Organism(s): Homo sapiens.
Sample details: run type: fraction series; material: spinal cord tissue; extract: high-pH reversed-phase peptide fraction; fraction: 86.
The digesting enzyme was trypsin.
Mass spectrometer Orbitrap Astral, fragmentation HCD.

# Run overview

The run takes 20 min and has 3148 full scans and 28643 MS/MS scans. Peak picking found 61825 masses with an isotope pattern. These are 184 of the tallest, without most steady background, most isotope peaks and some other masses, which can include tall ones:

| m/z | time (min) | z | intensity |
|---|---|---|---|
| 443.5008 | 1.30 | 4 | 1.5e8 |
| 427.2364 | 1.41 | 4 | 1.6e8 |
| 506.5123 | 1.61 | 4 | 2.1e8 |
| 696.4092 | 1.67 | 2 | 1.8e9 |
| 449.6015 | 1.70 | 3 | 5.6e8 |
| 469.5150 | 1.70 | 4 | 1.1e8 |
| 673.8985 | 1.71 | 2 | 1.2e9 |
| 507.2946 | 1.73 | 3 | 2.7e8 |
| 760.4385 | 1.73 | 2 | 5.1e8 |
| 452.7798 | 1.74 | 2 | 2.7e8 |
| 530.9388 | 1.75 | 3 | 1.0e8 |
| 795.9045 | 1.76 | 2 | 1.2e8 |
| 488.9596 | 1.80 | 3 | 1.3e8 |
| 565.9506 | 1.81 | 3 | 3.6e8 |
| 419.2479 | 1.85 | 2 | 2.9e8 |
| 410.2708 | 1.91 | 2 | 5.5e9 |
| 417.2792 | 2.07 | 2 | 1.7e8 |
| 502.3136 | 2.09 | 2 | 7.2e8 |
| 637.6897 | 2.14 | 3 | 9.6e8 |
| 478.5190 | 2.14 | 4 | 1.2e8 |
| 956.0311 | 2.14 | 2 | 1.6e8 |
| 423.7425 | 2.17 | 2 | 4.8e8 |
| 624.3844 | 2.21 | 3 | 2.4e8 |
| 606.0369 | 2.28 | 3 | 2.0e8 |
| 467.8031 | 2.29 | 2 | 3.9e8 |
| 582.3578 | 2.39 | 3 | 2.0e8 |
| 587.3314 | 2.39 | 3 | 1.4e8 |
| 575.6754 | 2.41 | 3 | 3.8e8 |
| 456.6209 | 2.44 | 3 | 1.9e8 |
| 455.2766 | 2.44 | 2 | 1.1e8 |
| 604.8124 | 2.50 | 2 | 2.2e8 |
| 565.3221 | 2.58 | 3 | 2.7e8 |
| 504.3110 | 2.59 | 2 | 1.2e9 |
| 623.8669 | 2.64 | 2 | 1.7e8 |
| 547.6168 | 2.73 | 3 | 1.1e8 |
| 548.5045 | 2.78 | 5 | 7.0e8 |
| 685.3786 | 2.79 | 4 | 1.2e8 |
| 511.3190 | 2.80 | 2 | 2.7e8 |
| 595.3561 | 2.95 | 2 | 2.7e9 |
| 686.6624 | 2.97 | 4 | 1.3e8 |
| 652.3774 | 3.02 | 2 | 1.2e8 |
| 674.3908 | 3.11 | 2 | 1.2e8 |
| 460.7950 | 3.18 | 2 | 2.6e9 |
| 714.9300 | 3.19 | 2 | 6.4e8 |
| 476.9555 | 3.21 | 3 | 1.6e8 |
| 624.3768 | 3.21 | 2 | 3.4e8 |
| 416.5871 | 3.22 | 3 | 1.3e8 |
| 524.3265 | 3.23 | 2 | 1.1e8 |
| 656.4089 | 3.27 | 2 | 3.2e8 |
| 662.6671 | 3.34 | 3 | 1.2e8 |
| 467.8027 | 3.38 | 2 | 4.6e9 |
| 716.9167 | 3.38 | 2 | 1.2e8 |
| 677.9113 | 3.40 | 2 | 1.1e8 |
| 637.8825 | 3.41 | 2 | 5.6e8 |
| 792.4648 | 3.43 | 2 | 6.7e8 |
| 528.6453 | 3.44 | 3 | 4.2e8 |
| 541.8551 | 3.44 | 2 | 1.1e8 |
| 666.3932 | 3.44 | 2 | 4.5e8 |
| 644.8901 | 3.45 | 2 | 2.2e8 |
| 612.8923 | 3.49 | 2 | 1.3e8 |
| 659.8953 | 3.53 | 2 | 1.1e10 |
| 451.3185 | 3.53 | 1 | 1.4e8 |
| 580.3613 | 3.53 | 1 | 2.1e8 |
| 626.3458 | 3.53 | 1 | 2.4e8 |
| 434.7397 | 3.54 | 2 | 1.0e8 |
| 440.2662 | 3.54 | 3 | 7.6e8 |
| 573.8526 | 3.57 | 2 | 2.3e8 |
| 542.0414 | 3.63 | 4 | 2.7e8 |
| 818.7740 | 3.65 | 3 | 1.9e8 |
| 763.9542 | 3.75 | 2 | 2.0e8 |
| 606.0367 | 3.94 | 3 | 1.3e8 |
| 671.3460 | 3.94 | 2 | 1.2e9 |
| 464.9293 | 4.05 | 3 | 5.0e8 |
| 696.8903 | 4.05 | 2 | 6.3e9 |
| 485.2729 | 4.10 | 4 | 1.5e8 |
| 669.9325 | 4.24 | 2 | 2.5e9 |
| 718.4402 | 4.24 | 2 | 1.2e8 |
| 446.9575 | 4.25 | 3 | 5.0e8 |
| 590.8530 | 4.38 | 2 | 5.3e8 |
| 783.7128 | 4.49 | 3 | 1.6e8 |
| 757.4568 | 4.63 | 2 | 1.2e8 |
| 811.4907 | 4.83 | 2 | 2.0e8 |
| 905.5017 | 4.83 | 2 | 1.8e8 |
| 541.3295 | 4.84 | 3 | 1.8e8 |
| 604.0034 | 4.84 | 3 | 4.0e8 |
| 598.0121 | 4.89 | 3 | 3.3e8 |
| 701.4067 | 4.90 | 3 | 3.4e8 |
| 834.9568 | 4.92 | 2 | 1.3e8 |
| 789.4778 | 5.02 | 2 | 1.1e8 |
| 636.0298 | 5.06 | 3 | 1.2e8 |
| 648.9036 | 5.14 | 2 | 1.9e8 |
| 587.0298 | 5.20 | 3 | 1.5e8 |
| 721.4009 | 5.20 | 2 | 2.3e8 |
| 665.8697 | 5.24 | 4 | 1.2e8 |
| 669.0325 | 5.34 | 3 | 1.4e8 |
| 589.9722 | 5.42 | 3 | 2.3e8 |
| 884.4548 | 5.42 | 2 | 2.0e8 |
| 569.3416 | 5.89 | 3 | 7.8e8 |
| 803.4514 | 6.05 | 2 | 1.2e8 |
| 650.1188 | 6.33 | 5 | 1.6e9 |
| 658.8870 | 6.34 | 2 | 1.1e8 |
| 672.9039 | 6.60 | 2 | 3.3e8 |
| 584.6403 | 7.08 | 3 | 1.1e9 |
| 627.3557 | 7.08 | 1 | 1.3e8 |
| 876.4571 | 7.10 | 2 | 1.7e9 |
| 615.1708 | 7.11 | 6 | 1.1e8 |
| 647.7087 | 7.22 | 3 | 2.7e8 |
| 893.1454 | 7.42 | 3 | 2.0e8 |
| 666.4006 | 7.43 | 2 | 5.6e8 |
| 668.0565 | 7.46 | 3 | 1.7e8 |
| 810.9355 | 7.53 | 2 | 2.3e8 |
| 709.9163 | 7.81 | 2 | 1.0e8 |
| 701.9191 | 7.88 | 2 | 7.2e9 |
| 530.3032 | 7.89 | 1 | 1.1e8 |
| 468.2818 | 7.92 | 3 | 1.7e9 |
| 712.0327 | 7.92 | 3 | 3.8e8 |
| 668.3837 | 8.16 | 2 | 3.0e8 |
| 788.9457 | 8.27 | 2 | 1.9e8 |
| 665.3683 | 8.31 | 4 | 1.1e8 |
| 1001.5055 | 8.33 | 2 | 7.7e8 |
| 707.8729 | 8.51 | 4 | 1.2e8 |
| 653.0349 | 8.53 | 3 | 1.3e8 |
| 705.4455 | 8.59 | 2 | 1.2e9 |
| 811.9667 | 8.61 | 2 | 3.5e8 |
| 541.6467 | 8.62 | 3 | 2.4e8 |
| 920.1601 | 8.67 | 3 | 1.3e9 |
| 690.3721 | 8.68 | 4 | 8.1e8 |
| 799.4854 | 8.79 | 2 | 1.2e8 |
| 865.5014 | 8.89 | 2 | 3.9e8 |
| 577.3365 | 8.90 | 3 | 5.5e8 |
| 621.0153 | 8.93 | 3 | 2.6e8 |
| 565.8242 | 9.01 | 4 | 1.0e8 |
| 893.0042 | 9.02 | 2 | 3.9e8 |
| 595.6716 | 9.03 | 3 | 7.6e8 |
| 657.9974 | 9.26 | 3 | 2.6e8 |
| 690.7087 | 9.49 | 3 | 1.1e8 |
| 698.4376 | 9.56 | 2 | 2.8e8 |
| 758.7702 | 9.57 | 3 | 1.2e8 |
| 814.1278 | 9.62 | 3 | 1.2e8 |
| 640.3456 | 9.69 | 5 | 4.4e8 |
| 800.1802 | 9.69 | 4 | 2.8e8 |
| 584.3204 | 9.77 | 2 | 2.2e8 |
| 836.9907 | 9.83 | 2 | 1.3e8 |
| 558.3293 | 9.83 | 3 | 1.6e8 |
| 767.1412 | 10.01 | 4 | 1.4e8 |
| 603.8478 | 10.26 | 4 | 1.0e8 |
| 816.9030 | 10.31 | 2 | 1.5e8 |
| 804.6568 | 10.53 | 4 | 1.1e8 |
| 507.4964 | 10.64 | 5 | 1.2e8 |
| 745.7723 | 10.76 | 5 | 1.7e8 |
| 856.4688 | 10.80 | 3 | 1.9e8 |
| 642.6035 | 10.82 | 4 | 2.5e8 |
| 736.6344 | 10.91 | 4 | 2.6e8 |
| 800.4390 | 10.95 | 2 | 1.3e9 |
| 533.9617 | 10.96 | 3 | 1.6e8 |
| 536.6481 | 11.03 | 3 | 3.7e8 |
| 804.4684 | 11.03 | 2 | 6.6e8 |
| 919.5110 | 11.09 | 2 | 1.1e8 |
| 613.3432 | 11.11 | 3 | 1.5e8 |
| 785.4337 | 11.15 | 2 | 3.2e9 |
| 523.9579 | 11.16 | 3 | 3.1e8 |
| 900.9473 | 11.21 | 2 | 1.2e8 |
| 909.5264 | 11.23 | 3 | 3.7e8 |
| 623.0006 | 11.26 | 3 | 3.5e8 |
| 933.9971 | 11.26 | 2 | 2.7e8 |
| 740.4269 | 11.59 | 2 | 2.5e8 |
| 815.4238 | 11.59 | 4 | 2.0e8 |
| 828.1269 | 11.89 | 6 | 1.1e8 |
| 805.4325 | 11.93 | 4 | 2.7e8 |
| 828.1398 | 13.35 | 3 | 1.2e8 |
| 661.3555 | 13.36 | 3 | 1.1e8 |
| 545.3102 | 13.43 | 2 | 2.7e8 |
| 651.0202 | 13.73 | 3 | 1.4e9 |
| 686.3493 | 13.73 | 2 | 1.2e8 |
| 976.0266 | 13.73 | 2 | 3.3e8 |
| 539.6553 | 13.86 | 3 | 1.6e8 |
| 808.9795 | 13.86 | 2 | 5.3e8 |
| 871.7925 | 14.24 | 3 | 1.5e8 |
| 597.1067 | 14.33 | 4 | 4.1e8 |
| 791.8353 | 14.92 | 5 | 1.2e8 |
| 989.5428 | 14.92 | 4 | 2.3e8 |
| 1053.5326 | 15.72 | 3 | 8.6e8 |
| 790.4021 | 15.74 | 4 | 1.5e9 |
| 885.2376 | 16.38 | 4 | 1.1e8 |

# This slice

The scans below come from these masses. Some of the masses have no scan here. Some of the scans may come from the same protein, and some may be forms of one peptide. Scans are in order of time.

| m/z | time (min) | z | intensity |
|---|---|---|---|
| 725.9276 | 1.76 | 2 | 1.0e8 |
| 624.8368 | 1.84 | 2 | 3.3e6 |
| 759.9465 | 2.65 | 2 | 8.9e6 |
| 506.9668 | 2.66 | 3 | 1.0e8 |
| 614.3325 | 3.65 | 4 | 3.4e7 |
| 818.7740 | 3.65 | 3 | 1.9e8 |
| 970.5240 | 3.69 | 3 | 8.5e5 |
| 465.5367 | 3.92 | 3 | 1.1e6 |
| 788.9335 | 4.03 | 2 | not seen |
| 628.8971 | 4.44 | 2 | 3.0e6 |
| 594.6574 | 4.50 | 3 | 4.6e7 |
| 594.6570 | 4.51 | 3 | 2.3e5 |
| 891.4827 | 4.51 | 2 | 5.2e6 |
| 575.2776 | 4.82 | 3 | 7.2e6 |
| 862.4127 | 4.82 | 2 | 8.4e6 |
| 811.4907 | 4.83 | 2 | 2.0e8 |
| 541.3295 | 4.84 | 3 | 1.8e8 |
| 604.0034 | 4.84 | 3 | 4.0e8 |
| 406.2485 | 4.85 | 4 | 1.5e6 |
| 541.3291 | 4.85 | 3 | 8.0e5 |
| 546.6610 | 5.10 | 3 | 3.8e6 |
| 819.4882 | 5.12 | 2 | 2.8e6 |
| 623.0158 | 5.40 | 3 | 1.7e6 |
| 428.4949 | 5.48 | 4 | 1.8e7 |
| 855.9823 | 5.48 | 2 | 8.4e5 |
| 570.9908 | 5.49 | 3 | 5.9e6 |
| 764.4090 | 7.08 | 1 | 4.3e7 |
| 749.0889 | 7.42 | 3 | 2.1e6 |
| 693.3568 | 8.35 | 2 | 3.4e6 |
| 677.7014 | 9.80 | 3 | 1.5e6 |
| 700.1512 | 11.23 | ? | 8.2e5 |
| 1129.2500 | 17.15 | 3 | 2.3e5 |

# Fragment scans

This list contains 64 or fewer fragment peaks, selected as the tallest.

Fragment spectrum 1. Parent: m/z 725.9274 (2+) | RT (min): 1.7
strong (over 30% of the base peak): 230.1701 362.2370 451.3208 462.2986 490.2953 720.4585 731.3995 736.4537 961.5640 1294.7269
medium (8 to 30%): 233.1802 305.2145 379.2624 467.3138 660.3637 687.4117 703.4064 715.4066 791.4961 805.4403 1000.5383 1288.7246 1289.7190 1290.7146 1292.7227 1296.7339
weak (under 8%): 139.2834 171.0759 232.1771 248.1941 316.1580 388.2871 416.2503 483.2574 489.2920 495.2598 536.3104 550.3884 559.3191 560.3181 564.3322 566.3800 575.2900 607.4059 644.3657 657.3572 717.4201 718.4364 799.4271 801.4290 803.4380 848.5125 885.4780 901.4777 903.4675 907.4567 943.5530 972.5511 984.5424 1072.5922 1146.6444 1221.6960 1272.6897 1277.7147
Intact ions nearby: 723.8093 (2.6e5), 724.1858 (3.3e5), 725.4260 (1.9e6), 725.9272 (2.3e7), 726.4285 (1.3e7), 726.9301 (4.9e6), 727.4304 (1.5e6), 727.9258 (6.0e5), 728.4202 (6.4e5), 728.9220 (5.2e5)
Putative peptide: (+304.21)-GQP(+15.99)GAP(+15.99)GVK(+304.21)
Assignment confidence: 90%
Ion assignments:
- 490.2953: b2+
- 720.4585: y4+
- 961.5640: y7+
- 451.3208: y1+
- 462.2986: a2+
- 731.3995: b5+
- 362.2370: b1+
- 703.4064: a5+
- 660.3637: b4+
- 791.4961: y5+
- 305.2145: intact tag
- 1000.5383: b8+
- 717.4201: p-NH3++
- 1072.5922: y8-NH3+
- 901.4777: b7+
- 550.3884: y2+
- 607.4059: y3+
- 171.0759: int(P(+15.99)G)
- 416.2503: y6-NH3++
- 848.5125: y6+

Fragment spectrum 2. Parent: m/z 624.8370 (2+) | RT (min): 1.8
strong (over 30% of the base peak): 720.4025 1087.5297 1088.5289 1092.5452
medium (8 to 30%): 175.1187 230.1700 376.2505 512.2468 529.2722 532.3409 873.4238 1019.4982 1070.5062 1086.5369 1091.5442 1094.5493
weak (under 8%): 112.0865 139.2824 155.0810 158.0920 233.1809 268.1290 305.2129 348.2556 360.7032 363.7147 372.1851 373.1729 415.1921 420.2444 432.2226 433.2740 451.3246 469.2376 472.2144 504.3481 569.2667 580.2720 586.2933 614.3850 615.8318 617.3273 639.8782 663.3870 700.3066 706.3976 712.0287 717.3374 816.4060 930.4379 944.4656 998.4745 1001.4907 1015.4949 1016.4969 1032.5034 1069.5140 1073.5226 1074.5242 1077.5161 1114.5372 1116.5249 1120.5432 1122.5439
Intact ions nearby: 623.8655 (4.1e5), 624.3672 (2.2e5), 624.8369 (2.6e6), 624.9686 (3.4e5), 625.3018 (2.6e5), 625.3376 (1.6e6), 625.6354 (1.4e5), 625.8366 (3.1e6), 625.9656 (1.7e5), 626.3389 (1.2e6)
Putative peptide: (+304.21)-AGVMGPP(+15.99)GSR
Assignment confidence: 98%
Ion assignments:
- 720.4025: b5+
- 512.2468: y5-NH3+
- 532.3409: b3+
- 175.1187: y1+
- 873.4238: y9+
- 376.2505: b1+
- 529.2722: y5+
- 504.3481: a3+
- 569.2667: y6-NH3+
- 586.2933: y6+
- 663.3870: b4+
- 717.3374: y7+
- 112.0865: immonium R-NH3
- 305.2129: intact tag
- 700.3066: y7-NH3+
- 415.1921: y4-NH3+
- 348.2556: a1+
- 268.1290: int(GPP(+15.99))
- 615.8318: p-H2O++
- 433.2740: b2+
- 816.4060: y8+
- 432.2226: y4+
- 158.0920: y1-NH3+

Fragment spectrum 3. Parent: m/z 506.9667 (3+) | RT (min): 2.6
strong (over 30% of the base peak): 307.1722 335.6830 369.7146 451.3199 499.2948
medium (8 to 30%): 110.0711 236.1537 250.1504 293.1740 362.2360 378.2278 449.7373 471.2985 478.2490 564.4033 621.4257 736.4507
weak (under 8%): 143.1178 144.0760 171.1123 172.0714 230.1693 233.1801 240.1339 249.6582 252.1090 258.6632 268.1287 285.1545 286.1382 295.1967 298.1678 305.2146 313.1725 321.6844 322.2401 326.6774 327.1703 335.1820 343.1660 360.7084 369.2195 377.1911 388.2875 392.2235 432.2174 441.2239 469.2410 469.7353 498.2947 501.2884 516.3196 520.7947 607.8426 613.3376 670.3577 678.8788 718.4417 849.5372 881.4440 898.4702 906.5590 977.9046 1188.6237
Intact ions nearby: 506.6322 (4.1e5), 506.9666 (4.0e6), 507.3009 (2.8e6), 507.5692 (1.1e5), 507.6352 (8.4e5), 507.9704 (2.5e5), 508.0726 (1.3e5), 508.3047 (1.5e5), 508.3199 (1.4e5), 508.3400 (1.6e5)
Putative peptide: (+304.21)-GHNGLDGLK(+304.21)
Assignment confidence: 99%
Ion assignments:
- 335.6830: b4++
- 307.1722: b3++
- 451.3199: y1+
- 499.2948: b2+
- 621.4257: y3+
- 736.4507: y4+
- 250.1504: b2++
- 362.2360: b1+
- 449.7373: b6++
- 110.0711: immonium H
- 478.2490: b7++
- 564.4033: y2+
- 471.2985: a2+
- 441.2239: b6-NH3++
- 305.2146: intact tag
- 670.3577: b4+
- 172.0714: int(NG)
- 326.6774: b4-H2O++
- 143.1178: int(GL-CO)
- 849.5372: y5+
- 469.7353: b7-NH3++
- 906.5590: y6+
- 327.1703: b4-NH3++
- 298.1678: b3-H2O++
- 392.2235: b5++
- 718.4417: y4-H2O+
- 285.1545: int(NGL)
- 252.1090: int(HN)
- 144.0760: int(NG-CO)
- 881.4440: b6-NH3+
- 613.3376: b3+
- 286.1382: int(GLD)
- 469.2410: b7-H2O++
- 171.1123: int(GL)
- 898.4702: b6+
- 501.2884: p-NH3+++

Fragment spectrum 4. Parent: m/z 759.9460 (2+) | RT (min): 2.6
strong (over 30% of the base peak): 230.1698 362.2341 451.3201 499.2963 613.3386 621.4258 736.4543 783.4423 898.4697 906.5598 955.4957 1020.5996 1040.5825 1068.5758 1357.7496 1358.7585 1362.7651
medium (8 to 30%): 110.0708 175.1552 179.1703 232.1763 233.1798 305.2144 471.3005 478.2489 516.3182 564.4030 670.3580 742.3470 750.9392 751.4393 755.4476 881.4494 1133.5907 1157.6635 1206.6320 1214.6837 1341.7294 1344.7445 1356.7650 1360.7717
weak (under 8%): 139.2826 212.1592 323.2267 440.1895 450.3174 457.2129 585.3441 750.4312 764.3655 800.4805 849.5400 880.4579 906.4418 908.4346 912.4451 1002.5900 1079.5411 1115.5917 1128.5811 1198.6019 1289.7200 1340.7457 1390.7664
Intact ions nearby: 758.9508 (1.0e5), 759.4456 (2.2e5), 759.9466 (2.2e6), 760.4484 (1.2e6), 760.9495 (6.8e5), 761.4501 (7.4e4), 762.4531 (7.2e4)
The same neutral mass as scan 3, at another charge and at about the same time. Shared peaks include scan 3's b6+, b7++, y1+, y2+, y3+, y4+, y5+ and y6+.
Putative peptide: (+304.21)-GHNGLDGLK(+304.21)
Assignment confidence: 99%
Ion assignments:
- 621.4258: y3+
- 898.4697: b6+
- 451.3201: y1+
- 613.3386: b3+
- 1040.5825: a8+
- 362.2341: b1+
- 499.2963: b2+
- 1020.5996: y7+
- 955.4957: b7+
- 1068.5758: b8+
- 736.4543: y4+
- 906.5598: y6+
- 783.4423: b5+
- 471.3005: a2+
- 305.2144: intact tag
- 670.3580: b4+
- 751.4393: p-NH3++
- 755.4476: a5+
- 564.4030: y2+
- 1157.6635: y8+
- 110.0708: immonium H
- 750.9392: p-H2O++
- 881.4494: b6-NH3+
- 478.2489: b7++
- 585.3441: a3+
- 880.4579: b6-H2O+
- 849.5400: y5+
- 1002.5900: y7-H2O+

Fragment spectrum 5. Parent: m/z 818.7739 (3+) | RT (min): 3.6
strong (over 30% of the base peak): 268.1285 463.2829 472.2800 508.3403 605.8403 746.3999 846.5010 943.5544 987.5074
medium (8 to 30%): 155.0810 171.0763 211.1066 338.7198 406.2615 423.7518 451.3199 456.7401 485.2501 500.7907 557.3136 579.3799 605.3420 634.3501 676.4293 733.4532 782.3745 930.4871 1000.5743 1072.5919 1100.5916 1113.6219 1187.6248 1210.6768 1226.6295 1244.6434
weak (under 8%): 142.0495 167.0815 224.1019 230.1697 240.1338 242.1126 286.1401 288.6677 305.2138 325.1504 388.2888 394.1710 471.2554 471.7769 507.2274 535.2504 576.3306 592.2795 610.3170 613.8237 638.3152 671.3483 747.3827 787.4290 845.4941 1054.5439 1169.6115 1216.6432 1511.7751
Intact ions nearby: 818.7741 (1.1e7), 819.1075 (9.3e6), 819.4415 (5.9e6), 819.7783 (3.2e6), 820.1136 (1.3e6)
Putative peptide: (+304.21)-TGP(+15.99)P(+15.99)GPSGISGPP(+15.99)GPP(+15.99)GPAGK(+304.21)
Assignment confidence: 75%
Alternative assignments: another sequence or form, 25%
Ion assignments:
- 472.2800: y7++
- 605.8403: y10++
- 846.5010: y6+
- 746.3999: b5+
- 943.5544: y7+
- 987.5074: b8+
- 268.1285: int(P(+15.99)GP)
- 463.2829: b2+
- 508.3403: y2+
- 1113.6219: y9+
- 733.4532: y5+
- 676.4293: y4+
- 1244.6434: b11+
- 423.7518: y6++
- 1000.5743: y8+
- 406.2615: b1+
- 1100.5916: b9+
- 1187.6248: b10+
- 155.0810: int(GP)
- 634.3501: y11++
- 338.7198: y4++
- 1072.5919: a9+
- 451.3199: y1+
- 1226.6295: b11-H2O+
- 930.4871: b7+
- 1210.6768: y10+
- 500.7907: y8++
- 211.1066: int(PP(+15.99))
- 557.3136: y9++
- 171.0763: int(GP(+15.99))
- 579.3799: y3+
- 576.3306: b3+
- 325.1504: int(GPP(+15.99)G)
- 1169.6115: b10-H2O+
- 242.1126: int(GPS)
- 1511.7751: b14+
- 305.2138: intact tag
- 535.2504: int(PP(+15.99)GPP(+15.99)G)
- 224.1019: int(GPS-H2O)
- 1216.6432: a11+

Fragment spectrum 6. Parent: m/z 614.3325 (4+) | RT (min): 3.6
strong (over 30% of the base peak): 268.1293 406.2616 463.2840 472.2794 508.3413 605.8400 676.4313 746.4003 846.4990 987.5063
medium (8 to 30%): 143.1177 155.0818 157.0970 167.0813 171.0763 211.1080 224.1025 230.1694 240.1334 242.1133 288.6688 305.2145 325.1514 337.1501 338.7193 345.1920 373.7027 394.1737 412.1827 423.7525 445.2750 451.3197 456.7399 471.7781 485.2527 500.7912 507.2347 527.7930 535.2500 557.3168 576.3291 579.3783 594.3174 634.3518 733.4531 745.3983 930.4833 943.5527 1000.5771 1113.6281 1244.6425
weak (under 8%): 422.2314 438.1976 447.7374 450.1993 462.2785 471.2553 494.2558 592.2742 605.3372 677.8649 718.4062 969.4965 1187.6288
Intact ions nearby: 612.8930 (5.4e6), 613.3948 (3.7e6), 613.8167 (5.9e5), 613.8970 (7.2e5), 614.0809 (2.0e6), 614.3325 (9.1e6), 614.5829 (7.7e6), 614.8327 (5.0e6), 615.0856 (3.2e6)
Putative peptide: (+304.21)-TGP(+15.99)P(+15.99)GPSGISGPP(+15.99)GPP(+15.99)GPAGK(+304.21)
Assignment confidence: 75%
Alternative assignments: another sequence or form, 25%
Ion assignments:
- 746.4003: b5+
- 605.8400: y10++
- 472.2794: y7++
- 463.2840: b2+
- 508.3413: y2+
- 846.4990: y6+
- 987.5063: b8+
- 676.4313: y4+
- 268.1293: int(P(+15.99)GP)
- 406.2616: b1+
- 338.7193: y4++
- 733.4531: y5+
- 579.3783: y3+
- 155.0818: int(GP)
- 634.3518: y11++
- 451.3197: y1+
- 1113.6281: y9+
- 943.5527: y7+
- 557.3168: y9++
- 576.3291: b3+
- 535.2500: int(PP(+15.99)GPP(+15.99)G)
- 224.1025: int(GPS-H2O)
- 423.7525: y6++
- 1244.6425: b11+
- 930.4833: b7+
- 211.1080: int(PP(+15.99))
- 171.0763: int(GP(+15.99))
- 1000.5771: y8+
- 325.1514: int(GPP(+15.99)G)
- 305.2145: intact tag
- 242.1133: int(GPS)
- 412.1827: int(P(+15.99)GPSG)
- 500.7912: y8++
- 445.2750: b2-H2O+
- 438.1976: int(P(+15.99)GPP(+15.99)G)
- 677.8649: y12++
- 969.4965: b8-H2O+
- 718.4062: a5+
- 1187.6288: b10+

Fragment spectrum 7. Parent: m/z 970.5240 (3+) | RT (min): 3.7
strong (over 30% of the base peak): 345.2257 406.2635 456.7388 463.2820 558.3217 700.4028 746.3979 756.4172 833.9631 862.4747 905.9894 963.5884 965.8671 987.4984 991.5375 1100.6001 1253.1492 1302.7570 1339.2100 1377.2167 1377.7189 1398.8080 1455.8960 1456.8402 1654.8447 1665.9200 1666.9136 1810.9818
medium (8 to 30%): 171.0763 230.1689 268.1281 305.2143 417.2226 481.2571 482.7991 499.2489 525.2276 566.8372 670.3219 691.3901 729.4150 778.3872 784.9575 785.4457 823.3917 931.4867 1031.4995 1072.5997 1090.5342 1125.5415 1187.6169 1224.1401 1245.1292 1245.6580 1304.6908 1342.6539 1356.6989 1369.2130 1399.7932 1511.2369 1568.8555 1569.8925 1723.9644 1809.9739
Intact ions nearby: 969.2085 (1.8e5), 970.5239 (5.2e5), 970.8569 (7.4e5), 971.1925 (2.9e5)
Putative peptide: (+304.21)-TGP(+15.99)P(+15.99)GPSGISGPP(+15.99)GPP(+15.99)GPAGK(+304.21)EGLR
Assignment confidence: 30%
Alternative assignments: another sequence or form, 70%
Ion assignments:
- 1398.8080: y11+
- 1666.9136: y14+ isotope
- 746.3979: b5+
- 406.2635: b1+
- 987.4984: b8+
- 1665.9200: y14+
- 345.2257: y3+
- 463.2820: b2+
- 1100.6001: b9+
- 963.5884: y6+
- 558.3217: b3-H2O+
- 1810.9818: y16+ isotope
- 305.2143: intact tag
- 1072.5997: a9+
- 1568.8555: y13+
- 1224.1401: y23++
- 1809.9739: y16+
- 691.3901: y11-NH3++
- 268.1281: int(P(+15.99)GP)
- 499.2489: int(PSGISG)
- 525.2276: int(P(+15.99)P(+15.99)GPSG)
- 1187.6169: b10+

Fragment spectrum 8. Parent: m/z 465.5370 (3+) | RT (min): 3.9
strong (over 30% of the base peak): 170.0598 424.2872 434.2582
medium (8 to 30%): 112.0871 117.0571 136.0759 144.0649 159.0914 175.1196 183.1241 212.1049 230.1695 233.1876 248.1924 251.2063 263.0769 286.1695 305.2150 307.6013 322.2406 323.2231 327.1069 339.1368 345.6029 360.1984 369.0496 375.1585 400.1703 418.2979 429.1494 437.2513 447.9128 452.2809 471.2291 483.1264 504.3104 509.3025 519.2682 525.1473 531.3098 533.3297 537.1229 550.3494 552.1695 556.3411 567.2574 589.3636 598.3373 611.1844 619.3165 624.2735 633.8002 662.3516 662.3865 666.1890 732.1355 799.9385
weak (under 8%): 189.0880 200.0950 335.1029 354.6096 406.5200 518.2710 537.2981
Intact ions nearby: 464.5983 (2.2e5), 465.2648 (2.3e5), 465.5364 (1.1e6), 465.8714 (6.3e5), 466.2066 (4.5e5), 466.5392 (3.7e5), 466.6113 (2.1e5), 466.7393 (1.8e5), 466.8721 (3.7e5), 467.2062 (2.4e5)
Putative peptide: unknown

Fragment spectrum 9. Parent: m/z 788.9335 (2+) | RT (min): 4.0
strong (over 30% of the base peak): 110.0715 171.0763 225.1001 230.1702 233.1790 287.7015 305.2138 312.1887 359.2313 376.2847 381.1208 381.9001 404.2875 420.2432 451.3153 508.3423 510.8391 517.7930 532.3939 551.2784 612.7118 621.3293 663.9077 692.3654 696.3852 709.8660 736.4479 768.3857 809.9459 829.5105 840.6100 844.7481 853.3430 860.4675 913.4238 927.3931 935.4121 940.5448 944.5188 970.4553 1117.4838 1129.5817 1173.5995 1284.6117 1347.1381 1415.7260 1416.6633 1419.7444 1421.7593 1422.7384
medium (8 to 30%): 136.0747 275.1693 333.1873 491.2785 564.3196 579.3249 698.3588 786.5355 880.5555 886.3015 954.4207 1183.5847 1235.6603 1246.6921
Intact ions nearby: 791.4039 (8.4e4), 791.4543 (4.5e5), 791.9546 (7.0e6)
Putative peptide: (+304.21)-VC(+57.02)GYGEVGK(+304.21)
Assignment confidence: 99%
Ion assignments:
- 305.2138: intact tag
- 970.4553: b6+
- 404.2875: b1+
- 508.3423: y2+
- 451.3153: y1+
- 736.4479: y4+
- 1173.5995: y8+
- 621.3293: b3+
- 376.2847: a1+
- 564.3196: b2+
- 136.0747: immonium Y

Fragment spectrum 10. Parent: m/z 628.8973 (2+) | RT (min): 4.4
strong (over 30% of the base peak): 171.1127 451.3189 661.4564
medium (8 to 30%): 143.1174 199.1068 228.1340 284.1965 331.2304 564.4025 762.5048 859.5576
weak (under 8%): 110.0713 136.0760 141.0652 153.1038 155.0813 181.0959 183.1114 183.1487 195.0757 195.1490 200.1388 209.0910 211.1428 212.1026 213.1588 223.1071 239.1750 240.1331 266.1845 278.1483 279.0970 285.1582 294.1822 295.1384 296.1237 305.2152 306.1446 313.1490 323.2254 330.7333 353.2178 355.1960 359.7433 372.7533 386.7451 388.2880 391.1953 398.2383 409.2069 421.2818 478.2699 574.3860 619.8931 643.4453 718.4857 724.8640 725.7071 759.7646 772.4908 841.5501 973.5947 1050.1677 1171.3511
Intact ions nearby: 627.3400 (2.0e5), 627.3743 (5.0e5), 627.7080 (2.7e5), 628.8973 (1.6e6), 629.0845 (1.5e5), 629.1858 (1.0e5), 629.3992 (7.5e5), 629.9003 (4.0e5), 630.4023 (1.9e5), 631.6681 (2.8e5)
Putative peptide: AVLNPTPIK(+304.21)
Assignment confidence: 99%
Ion assignments:
- 661.4564: y3+
- 451.3189: y1+
- 171.1127: b2+
- 143.1174: a2+
- 859.5576: y5+
- 228.1340: int(LN)
- 564.4025: y2+
- 199.1068: int(PT)
- 762.5048: y4+
- 284.1965: b3+
- 212.1026: int(NP)
- 200.1388: int(LN-CO)
- 183.1487: int(PI-CO)
- 305.2152: intact tag
- 181.0959: int(PT-H2O)
- 841.5501: y5-H2O+
- 211.1428: int(PI)
- 266.1845: b3-H2O+
- 313.1490: int(NPT)
- 973.5947: y6+
- 398.2383: b4+
- 213.1588: int(VL)
- 643.4453: y3-H2O+
- 153.1038: b2-H2O+
- 619.8931: p-H2O++
- 295.1384: int(NPT-H2O)
- 372.7533: y4-H2O++
- 478.2699: b5-NH3+

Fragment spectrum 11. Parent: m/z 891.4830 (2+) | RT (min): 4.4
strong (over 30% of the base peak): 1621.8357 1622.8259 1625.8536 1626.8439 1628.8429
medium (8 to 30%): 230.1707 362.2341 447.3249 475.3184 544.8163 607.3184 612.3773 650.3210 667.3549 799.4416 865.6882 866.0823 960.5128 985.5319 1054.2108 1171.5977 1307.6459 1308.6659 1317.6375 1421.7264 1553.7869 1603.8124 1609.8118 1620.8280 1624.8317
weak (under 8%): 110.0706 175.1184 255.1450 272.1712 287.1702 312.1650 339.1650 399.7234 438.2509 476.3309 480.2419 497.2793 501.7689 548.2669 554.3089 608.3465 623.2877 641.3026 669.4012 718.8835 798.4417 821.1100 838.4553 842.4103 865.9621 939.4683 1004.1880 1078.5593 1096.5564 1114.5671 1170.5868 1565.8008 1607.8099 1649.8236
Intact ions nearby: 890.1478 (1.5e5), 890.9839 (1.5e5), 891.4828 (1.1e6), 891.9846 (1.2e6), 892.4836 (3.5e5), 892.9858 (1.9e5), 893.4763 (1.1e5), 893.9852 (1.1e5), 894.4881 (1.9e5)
Putative peptide: (+304.21)-GLHGEFGLP(+15.99)GPAGPR
Assignment confidence: 90%
Ion assignments:
- 362.2341: b1+
- 667.3549: y7+
- 1307.6459: y13+
- 475.3184: b2+
- 612.3773: b3+
- 650.3210: y7-NH3+
- 447.3249: a2+
- 501.7689: b7++
- 798.4417: b5+
- 497.2793: y5+
- 1170.5868: y12+
- 175.1184: y1+
- 339.1650: int(P(+15.99)GPA)
- 255.1450: y2-NH3+
- 272.1712: y2+
- 669.4012: b4+
- 554.3089: y6+
- 312.1650: y3-NH3+
- 110.0706: immonium H

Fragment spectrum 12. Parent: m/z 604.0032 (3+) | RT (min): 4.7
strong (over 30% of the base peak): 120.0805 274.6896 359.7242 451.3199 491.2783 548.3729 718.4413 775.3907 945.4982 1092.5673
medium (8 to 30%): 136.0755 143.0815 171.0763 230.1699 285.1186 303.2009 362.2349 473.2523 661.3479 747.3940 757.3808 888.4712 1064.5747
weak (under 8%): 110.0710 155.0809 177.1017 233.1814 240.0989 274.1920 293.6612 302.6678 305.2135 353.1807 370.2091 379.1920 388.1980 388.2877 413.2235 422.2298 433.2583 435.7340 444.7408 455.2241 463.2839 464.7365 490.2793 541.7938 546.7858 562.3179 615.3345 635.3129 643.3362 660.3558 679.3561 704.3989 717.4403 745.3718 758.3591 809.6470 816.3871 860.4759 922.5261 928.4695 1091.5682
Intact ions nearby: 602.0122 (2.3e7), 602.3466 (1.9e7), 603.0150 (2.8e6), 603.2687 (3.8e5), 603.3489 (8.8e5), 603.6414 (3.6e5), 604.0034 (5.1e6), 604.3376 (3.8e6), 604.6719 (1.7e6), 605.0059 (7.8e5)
Putative peptide: (+304.21)-GEP(+15.99)GNIGFP(+15.99)GPK(+304.21)
Assignment confidence: 75%
Alternative assignments: another sequence or form, 25%
Ion assignments:
- 775.3907: b5+
- 718.4413: y4+
- 120.0805: immonium F
- 274.6896: y2++
- 491.2783: b2+
- 359.7242: y4++
- 548.3729: y2+
- 451.3199: y1+
- 945.4982: b7+
- 1092.5673: b8+
- 171.0763: int(P(+15.99)G)
- 661.3479: b4+
- 285.1186: int(P(+15.99)GN)
- 143.0815: int(P(+15.99)G-CO)
- 888.4712: b6+
- 362.2349: b1+
- 757.3808: b5-H2O+
- 1064.5747: a8+
- 747.3940: a5+
- 303.2009: y3++
- 305.2135: intact tag
- 463.2839: a2+
- 860.4759: a6+
- 643.3362: b4-H2O+
- 922.5261: y6+
- 433.2583: y5++
- 155.0809: int(GP)
- 758.3591: b5-NH3+
- 455.2241: int(P(+15.99)GNIG)
- 928.4695: b7-NH3+

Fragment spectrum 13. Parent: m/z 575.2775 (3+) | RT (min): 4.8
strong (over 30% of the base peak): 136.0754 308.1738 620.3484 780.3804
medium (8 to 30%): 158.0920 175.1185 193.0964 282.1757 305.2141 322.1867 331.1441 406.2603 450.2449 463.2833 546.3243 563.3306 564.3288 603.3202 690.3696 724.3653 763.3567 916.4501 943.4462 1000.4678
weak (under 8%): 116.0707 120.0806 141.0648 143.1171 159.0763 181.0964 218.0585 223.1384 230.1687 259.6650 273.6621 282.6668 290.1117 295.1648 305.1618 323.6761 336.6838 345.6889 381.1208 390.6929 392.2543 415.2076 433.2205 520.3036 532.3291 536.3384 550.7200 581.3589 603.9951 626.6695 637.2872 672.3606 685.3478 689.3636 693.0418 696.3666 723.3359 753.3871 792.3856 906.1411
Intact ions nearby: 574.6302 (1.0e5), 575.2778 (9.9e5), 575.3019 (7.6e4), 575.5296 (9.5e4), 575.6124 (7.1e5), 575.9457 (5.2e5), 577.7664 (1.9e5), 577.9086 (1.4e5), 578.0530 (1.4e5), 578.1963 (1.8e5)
Putative peptide: (+304.21)-TGTC(+57.02)GYC(+57.02)GLQFR
Assignment confidence: 99%
Ion assignments:
- 136.0754: immonium Y
- 780.3804: y6+
- 620.3484: y5+
- 175.1185: y1+
- 463.2833: b2+
- 564.3288: b3+
- 1000.4678: y8+
- 322.1867: y2+
- 943.4462: y7+
- 450.2449: y3+
- 724.3653: b4+
- 406.2603: b1+
- 563.3306: y4+
- 763.3567: y6-NH3+
- 546.3243: b3-H2O+
- 305.2141: intact tag
- 331.1441: int(C(+57.02)GL)
- 603.3202: y5-NH3+
- 158.0920: y1-NH3+
- 120.0806: immonium F
- 536.3384: a3+
- 433.2205: y3-NH3+
- 390.6929: y6++
- 305.1618: y2-NH3+
- 218.0585: int(C(+57.02)G)
- 696.3666: a4+
- 381.1208: int(C(+57.02)GY)
- 141.0648: int(GT-H2O)
- 159.0763: int(GT)

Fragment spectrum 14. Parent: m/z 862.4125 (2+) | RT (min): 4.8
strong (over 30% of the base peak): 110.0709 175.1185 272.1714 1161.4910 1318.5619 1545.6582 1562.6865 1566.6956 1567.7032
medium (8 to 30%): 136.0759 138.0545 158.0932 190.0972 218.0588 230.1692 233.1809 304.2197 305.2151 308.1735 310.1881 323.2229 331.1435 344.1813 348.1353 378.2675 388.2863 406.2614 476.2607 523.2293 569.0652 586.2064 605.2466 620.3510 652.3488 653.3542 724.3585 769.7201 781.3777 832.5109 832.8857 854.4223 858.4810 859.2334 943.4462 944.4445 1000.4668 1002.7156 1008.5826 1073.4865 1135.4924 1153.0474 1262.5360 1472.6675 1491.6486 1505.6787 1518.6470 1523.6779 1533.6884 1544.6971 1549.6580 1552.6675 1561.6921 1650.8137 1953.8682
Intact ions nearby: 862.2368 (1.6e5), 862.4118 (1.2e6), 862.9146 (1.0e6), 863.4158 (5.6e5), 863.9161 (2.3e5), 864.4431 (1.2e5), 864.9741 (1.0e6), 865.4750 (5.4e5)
The same neutral mass as scan 13, at another charge and at about the same time. Recurring here: that scan's b1+, b4+, y1+, y5+, y7+ and y8+.
Putative peptide: (+304.21)-TGTC(+57.02)GYC(+57.02)GLQFR
Assignment confidence: 99%
Ion assignments:
- 175.1185: y1+
- 1318.5619: y11+
- 1161.4910: b8+
- 305.2151: intact tag
- 620.3510: y5+
- 406.2614: b1+
- 136.0759: immonium Y
- 944.4445: b6+
- 158.0932: y1-NH3+
- 1000.4668: y8+
- 943.4462: y7+
- 781.3777: b5+
- 331.1435: int(C(+57.02)GL)
- 378.2675: a1+
- 724.3585: b4+

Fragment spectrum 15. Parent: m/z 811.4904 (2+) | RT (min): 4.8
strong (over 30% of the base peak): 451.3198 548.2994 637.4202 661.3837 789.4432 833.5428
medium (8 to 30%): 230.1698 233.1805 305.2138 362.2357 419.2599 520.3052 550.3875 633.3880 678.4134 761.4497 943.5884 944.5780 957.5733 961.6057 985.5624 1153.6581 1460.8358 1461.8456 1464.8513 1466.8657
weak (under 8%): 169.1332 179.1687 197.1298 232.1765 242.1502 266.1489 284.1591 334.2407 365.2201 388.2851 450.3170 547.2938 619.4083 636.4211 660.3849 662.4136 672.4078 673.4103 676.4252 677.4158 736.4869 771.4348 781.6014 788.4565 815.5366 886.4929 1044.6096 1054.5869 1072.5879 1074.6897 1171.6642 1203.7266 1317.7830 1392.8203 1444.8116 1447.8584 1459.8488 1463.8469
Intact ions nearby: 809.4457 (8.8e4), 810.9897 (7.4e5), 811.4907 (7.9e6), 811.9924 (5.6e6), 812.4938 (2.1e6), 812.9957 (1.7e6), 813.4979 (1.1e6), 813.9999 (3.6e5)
Putative peptide: (+304.21)-GGEIQPVSVK(+304.21)
Assignment confidence: 99%
Ion assignments:
- 789.4432: b5+
- 833.5428: y5+
- 548.2994: b3+
- 451.3198: y1+
- 661.3837: b4+
- 637.4202: y3+
- 985.5624: b7+
- 633.3880: a4+
- 550.3875: y2+
- 761.4497: a5+
- 305.2138: intact tag
- 520.3052: a3+
- 362.2357: b1+
- 944.5780: y6-NH3+
- 957.5733: a7+
- 943.5884: y6-H2O+
- 1153.6581: b9-H2O+
- 419.2599: b2+
- 961.6057: y6+
- 1072.5879: b8+
- 1171.6642: b9+
- 284.1591: int(PVS)
- 1054.5869: b8-H2O+
- 886.4929: b6+
- 736.4869: y4+
- 1074.6897: y7+
- 266.1489: int(PVS-H2O)
- 815.5366: y5-H2O+
- 169.1332: int(PV-CO)
- 242.1502: int(IQ)
- 619.4083: y3-H2O+
- 1203.7266: y8+
- 197.1298: int(PV)
- 334.2407: a1+
- 771.4348: b5-H2O+

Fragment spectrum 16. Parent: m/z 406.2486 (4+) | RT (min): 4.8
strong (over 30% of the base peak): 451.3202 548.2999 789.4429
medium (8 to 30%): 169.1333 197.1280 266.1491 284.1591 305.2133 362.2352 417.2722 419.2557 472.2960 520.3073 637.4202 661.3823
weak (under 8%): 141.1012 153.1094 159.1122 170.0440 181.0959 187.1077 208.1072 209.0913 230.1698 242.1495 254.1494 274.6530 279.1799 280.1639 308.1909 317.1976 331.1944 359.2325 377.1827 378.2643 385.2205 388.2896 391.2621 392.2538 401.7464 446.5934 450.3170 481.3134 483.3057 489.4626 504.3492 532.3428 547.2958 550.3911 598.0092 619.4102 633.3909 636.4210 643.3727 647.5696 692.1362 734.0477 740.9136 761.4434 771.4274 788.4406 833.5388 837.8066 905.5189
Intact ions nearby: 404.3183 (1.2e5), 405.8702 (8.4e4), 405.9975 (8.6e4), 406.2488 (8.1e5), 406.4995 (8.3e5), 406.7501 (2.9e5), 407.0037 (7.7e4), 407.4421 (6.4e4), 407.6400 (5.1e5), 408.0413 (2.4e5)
The same neutral mass as scan 15, at another charge and at about the same time. Shared peaks include that scan's b2+, b3+, b4+, b5+, y1+, y2+, y3+ and y5+.
Putative peptide: (+304.21)-GGEIQPVSVK(+304.21)
Assignment confidence: 99%
Ion assignments:
- 451.3202: y1+
- 548.2999: b3+
- 789.4429: b5+
- 169.1333: int(PV-CO)
- 266.1491: int(PVS-H2O)
- 637.4202: y3+
- 419.2557: b2+
- 284.1591: int(PVS)
- 305.2133: intact tag
- 661.3823: b4+
- 362.2352: b1+
- 197.1280: int(PV)
- 472.2960: y6-H2O++
- 417.2722: y5++
- 520.3073: a3+
- 550.3911: y2+
- 242.1495: int(IQ)
- 771.4274: b5-H2O+
- 159.1122: int(VS-CO)
- 833.5388: y5+
- 633.3909: a4+
- 643.3727: b4-H2O+
- 401.7464: p-H2O++++
- 761.4434: a5+
- 187.1077: int(VS)
- 619.4102: y3-H2O+
- 391.2621: a2+

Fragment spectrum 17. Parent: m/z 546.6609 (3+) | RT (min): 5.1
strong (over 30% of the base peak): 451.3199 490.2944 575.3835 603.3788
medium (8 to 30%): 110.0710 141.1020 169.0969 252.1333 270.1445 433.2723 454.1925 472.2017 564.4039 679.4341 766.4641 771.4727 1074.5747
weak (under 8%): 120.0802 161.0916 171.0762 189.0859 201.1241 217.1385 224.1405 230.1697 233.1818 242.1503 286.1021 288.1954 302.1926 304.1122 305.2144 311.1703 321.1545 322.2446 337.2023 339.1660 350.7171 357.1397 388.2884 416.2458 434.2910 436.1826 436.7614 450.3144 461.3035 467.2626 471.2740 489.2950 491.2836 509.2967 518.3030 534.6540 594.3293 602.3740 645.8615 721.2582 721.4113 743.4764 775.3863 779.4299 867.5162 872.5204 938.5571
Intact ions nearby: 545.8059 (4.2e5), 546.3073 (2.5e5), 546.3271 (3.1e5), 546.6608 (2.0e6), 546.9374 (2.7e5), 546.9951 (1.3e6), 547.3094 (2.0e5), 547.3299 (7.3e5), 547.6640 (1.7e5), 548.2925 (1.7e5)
Putative peptide: (+304.21)-QGLPATSDIK(+304.21)
Assignment confidence: 99%
Ion assignments:
- 603.3788: b3+
- 451.3199: y1+
- 490.2944: b2+
- 575.3835: a3+
- 564.4039: y2+
- 433.2723: b1+
- 169.0969: int(PA)
- 771.4727: b5+
- 679.4341: y3+
- 766.4641: y4+
- 270.1445: int(PAT)
- 472.2017: int(PATSD)
- 1074.5747: b8+
- 141.1020: int(PA-CO)
- 252.1333: int(PAT-H2O)
- 305.2144: intact tag
- 171.0762: int(TS-H2O)
- 509.2967: y7-H2O++
- 161.0916: int(TS-CO)
- 434.2910: y1-NH3+
- 286.1021: int(TSD-H2O)
- 867.5162: y5+
- 304.1122: int(TSD)
- 872.5204: b6+
- 743.4764: a5+
- 189.0859: int(TS)
- 518.3030: y7++
- 938.5571: y6+

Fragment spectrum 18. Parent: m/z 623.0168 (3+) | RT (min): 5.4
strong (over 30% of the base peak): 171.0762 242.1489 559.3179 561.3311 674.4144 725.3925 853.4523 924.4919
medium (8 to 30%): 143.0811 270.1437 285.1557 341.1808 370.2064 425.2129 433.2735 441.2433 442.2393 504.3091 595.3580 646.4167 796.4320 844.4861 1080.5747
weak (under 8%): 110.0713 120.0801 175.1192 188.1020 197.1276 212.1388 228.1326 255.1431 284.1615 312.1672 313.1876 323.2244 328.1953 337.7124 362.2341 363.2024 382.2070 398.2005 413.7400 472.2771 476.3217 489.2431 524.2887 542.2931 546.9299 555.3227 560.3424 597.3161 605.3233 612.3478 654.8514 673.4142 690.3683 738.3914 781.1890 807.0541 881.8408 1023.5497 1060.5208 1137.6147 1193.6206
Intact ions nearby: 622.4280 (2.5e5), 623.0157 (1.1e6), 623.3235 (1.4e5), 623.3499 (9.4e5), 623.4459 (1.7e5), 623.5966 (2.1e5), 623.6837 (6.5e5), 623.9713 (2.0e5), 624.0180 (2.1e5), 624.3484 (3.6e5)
Putative peptide: (+304.21)-GAAGLP(+15.99)GVAGAP(+15.99)GLP(+15.99)GPR
Assignment confidence: 75%
Alternative assignments: another sequence or form, 25%
Ion assignments:
- 561.3311: b4+
- 725.3925: y7+
- 674.4144: b5+
- 171.0762: int(P(+15.99)G)
- 853.4523: y9+
- 242.1489: int(AGL)
- 924.4919: y10+
- 844.4861: b7+
- 646.4167: a5+
- 270.1437: int(P(+15.99)GV)
- 425.2129: y4-NH3+
- 442.2393: y4+
- 504.3091: b3+
- 143.0811: int(AA)
- 341.1808: int(GLP(+15.99)G)
- 796.4320: y8+
- 433.2735: b2+
- 1080.5747: y12+
- 285.1557: int(GVAG)
- 398.2005: int(P(+15.99)GVAG)
- 362.2341: b1+
- 284.1615: int(GLP(+15.99))
- 175.1192: y1+
- 313.1876: int(AAGL)
- 363.2024: y7++
- 612.3478: y6+
- 555.3227: y5+
- 476.3217: a3+
- 1023.5497: y11+
- 228.1326: int(GVA)
- 1193.6206: y13+
- 255.1431: y2-NH3+
- 597.3161: y13++
- 312.1672: y3-NH3+

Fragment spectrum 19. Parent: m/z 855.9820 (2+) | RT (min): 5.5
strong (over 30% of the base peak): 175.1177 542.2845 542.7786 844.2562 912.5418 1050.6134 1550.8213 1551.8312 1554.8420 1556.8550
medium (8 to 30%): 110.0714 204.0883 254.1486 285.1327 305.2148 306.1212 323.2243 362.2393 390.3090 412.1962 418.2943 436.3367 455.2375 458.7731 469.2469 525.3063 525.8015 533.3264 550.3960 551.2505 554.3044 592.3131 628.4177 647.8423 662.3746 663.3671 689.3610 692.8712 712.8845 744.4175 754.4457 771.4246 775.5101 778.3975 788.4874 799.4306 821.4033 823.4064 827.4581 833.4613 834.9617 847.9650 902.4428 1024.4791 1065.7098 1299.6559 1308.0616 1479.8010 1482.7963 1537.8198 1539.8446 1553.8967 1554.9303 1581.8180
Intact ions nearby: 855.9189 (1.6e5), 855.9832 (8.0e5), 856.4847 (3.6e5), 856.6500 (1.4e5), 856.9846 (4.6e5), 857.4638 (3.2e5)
Putative peptide: (+304.21)-IDEHHFVAVALR
Assignment confidence: 99%
Ion assignments:
- 912.5418: y8+
- 175.1177: y1+
- 542.2845: b6++
- 533.3264: b2+
- 305.2148: intact tag
- 662.3746: b3+
- 110.0714: immonium H
- 390.3090: a1+
- 628.4177: y6+
- 799.4306: b4+
- 418.2943: b1+
- 525.3063: y9++

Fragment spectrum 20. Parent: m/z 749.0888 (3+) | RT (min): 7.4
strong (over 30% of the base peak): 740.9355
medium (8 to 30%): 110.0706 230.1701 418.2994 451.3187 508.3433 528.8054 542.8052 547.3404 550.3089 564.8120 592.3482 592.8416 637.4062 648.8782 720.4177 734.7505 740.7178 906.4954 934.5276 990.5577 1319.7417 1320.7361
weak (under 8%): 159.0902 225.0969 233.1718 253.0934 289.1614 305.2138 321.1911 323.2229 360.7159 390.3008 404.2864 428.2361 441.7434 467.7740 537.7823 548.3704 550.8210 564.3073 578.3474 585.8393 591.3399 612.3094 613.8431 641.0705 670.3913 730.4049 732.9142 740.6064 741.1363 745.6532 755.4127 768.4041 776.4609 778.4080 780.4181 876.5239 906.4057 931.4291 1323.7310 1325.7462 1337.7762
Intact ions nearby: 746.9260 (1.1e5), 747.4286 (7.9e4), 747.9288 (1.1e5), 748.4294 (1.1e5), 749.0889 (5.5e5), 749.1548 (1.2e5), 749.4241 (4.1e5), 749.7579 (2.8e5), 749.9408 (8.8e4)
Putative peptide: (+304.21)-VRSQ(+0.98)VDHVIWPDGK(+304.21)
Assignment confidence: 50%
Alternative assignments: (+304.21)-VR(+0.98)SQVDHVIWPDGK(+304.21), 35%; another sequence or form, 15%
Same sequence; the site is what is uncertain.
Ion assignments (top candidate):
- 720.4177: y4+
- 110.0706: immonium H
- 508.3433: y2+
- 451.3187: y1+
- 906.4954: y5+
- 990.5577: b6+
- 670.3913: b9++
- 564.3073: b7++
- 776.4609: b4+
- 305.2138: intact tag
- 613.8431: b8++
- 360.7159: y4++
- 550.8210: y7-H2O++
- 159.0902: immonium W
- 404.2864: b1+

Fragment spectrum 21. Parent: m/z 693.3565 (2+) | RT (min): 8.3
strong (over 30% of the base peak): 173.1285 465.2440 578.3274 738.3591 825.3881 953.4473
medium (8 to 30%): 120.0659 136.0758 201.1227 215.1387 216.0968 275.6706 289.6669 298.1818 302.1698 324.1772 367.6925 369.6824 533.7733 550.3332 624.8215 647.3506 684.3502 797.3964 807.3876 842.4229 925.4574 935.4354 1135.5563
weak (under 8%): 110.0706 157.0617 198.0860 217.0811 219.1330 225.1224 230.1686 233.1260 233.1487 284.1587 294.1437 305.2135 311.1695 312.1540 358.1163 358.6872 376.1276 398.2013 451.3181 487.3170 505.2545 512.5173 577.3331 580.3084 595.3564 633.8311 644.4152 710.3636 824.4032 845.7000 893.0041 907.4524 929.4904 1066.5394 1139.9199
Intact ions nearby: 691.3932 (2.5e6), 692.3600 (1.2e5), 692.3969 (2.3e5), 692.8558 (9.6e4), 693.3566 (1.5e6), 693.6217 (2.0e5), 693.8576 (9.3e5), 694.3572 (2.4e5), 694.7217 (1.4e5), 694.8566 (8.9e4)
Putative peptide: (+304.21)-C(+57.02)IC(+57.02)SQLSLT
Assignment confidence: 99%
Ion assignments:
- 578.3274: b2+
- 465.2440: b1+
- 738.3591: b3+
- 953.4473: b5+
- 825.3881: b4+
- 173.1285: int(LS-CO)
- 201.1227: int(LS)
- 1135.5563: b7-H2O+
- 216.0968: int(SQ)
- 215.1387: y2-H2O+
- 302.1698: y3-H2O+
- 925.4574: a5+
- 797.3964: a4+
- 935.4354: b5-H2O+
- 120.0659: y1+
- 550.3332: a2+
- 684.3502: p-H2O++
- 198.0860: int(SQ-H2O)
- 1066.5394: b6+
- 233.1487: y2+
- 358.1163: int(C(+57.02)SQ-H2O)
- 710.3636: a3+
- 376.1276: int(C(+57.02)SQ)
- 305.2135: intact tag

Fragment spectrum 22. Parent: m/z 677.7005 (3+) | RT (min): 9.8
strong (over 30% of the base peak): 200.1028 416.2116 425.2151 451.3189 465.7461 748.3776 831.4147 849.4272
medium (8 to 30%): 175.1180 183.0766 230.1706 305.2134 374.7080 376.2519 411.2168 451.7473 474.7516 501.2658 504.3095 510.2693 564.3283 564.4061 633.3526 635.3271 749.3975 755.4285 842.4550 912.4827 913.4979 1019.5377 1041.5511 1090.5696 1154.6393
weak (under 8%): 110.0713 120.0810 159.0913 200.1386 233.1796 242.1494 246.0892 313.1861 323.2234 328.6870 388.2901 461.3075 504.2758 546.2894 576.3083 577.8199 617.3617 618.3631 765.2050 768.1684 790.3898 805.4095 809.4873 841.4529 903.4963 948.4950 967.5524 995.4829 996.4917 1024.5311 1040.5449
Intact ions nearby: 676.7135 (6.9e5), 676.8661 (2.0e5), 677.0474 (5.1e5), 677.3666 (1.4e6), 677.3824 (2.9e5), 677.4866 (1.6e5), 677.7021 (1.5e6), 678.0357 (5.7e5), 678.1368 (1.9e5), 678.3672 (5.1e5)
Putative peptide: (+304.21)-AQEDTVAAMMNIK(+304.21) selected as M+1
Assignment confidence: 99%
Ion assignments:
- 451.3189: y1+
- 849.4272: b5+
- 748.3776: b4+
- 831.4147: b5-H2O+
- 564.4061: y2+
- 504.3095: b2+
- 376.2519: b1+
- 1090.5696: b8+
- 305.2134: intact tag
- 633.3526: b3+
- 1019.5377: b7+
- 809.4873: y4+
- 948.4950: b6+
- 242.1494: int(VAA)

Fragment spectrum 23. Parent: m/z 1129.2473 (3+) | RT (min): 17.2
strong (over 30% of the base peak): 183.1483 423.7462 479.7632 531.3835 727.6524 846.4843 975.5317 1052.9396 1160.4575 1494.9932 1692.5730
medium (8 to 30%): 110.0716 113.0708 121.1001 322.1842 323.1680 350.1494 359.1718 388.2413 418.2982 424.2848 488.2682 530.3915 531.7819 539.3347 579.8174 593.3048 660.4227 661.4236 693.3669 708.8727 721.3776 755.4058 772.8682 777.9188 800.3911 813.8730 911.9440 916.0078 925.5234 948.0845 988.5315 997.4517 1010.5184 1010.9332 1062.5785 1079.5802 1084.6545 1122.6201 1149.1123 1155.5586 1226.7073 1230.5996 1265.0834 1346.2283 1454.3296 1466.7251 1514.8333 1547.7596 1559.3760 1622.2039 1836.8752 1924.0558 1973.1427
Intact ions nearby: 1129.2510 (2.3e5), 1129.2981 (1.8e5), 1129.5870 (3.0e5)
Putative peptide: (+304.21)-VELAEEDDC(+57.02)SNSSLALRLWVEDPK(+304.21) selected as M+2
Assignment confidence: 55%
Alternative assignments: another sequence or form, 45%
Ion assignments:
- 975.5317: b6+
- 846.4843: b5+

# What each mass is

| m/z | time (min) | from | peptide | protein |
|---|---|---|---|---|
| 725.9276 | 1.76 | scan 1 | (+304.21)-GQP(+15.99)GAP(+15.99)GVK(+304.21) | COL1A2 |
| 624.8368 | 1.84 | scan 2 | (+304.21)-AGVMGPP(+15.99)GSR | COL1A2 |
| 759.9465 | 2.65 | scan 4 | (+304.21)-GHNGLDGLK(+304.21) | COL1A2 |
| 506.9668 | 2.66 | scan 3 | (+304.21)-GHNGLDGLK(+304.21) | COL1A2 |
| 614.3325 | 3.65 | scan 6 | (+304.21)-TGP(+15.99)P(+15.99)GPSGISGPP(+15.99)GPP(+15.99)GPAGK(+304.21) (uncertain) | COL1A2, if the peptide is right |
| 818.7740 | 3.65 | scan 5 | (+304.21)-TGP(+15.99)P(+15.99)GPSGISGPP(+15.99)GPP(+15.99)GPAGK(+304.21) (uncertain) | COL1A2, if the peptide is right |
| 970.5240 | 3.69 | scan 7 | (+304.21)-TGP(+15.99)P(+15.99)GPSGISGPP(+15.99)GPP(+15.99)GPAGK(+304.21)EGLR (only a guess) | COL1A2, if the peptide is right |
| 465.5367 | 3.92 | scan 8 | no label | - |
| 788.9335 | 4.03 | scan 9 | (+304.21)-VC(+57.02)GYGEVGK(+304.21) | AHCYL1 (or a close relative) |
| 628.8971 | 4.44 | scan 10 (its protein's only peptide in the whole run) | AVLNPTPIK(+304.21) | RHOG (rests on one peptide) |
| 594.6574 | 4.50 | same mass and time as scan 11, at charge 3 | (+304.21)-GLHGEFGLP(+15.99)GPAGPR | COL1A2 |
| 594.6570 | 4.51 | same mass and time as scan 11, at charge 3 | (+304.21)-GLHGEFGLP(+15.99)GPAGPR | COL1A2 |
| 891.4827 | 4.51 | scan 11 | (+304.21)-GLHGEFGLP(+15.99)GPAGPR | COL1A2 |
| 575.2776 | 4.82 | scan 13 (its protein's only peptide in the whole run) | (+304.21)-TGTC(+57.02)GYC(+57.02)GLQFR | NDUFS6 (rests on one peptide) |
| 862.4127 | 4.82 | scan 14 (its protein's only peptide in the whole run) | (+304.21)-TGTC(+57.02)GYC(+57.02)GLQFR | NDUFS6 (rests on one peptide) |
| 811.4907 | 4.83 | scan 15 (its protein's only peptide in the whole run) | (+304.21)-GGEIQPVSVK(+304.21) | HSPE1 (rests on one peptide) |
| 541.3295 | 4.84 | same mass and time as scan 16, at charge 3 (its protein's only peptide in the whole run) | (+304.21)-GGEIQPVSVK(+304.21) | HSPE1 (rests on one peptide) |
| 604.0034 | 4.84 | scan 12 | (+304.21)-GEP(+15.99)GNIGFP(+15.99)GPK(+304.21) (uncertain) | COL1A2, if the peptide is right |
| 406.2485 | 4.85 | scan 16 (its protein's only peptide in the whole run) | (+304.21)-GGEIQPVSVK(+304.21) | HSPE1 (rests on one peptide) |
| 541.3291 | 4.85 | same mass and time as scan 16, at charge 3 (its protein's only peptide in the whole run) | (+304.21)-GGEIQPVSVK(+304.21) | HSPE1 (rests on one peptide) |
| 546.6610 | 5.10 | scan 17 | (+304.21)-QGLPATSDIK(+304.21) | ATP8A1 |
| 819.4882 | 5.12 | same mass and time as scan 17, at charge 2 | (+304.21)-QGLPATSDIK(+304.21) | ATP8A1 |
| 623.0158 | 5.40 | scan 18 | (+304.21)-GAAGLP(+15.99)GVAGAP(+15.99)GLP(+15.99)GPR (uncertain) | COL1A2, if the peptide is right |
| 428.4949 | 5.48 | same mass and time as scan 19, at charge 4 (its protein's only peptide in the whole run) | (+304.21)-IDEHHFVAVALR | AASDHPPT (rests on one peptide) |
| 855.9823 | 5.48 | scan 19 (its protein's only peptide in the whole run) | (+304.21)-IDEHHFVAVALR | AASDHPPT (rests on one peptide) |
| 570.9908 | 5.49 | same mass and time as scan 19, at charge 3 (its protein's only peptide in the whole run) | (+304.21)-IDEHHFVAVALR | AASDHPPT (rests on one peptide) |
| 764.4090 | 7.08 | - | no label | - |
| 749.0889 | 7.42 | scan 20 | (+304.21)-VRSQ(+0.98)VDHVIWPDGK(+304.21) (site uncertain) | AHCYL1 (or a close relative) |
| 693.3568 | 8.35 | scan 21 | (+304.21)-C(+57.02)IC(+57.02)SQLSLT | SCRN1 |
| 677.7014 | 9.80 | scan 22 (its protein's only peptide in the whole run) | (+304.21)-AQEDTVAAMMNIK(+304.21) selected as M+1 | OPHN1 (rests on one peptide) |
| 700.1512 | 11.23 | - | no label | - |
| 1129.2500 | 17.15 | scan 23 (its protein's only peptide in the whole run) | (+304.21)-VELAEEDDC(+57.02)SNSSLALRLWVEDPK(+304.21) selected as M+2 (uncertain) | WNK3, if the peptide is right (rests on one peptide) |

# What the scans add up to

- Scans 1, 2, 3, 4 and 11: 4 peptides of Collagen alpha-2(I) chain (COL1A2, P08123). These scans cover residues 181-198, 414-423 and 574-588 of its 1366 residues. Scans 5, 6, 7, 12 and 18 may belong here too.
- Scans 9 and 20: 2 peptides of S-adenosylhomocysteine hydrolase-like protein 1 (AHCYL1, O43865). These scans cover residues 316-324 and 419-432 of its 530 residues. Each could also come from a close relative.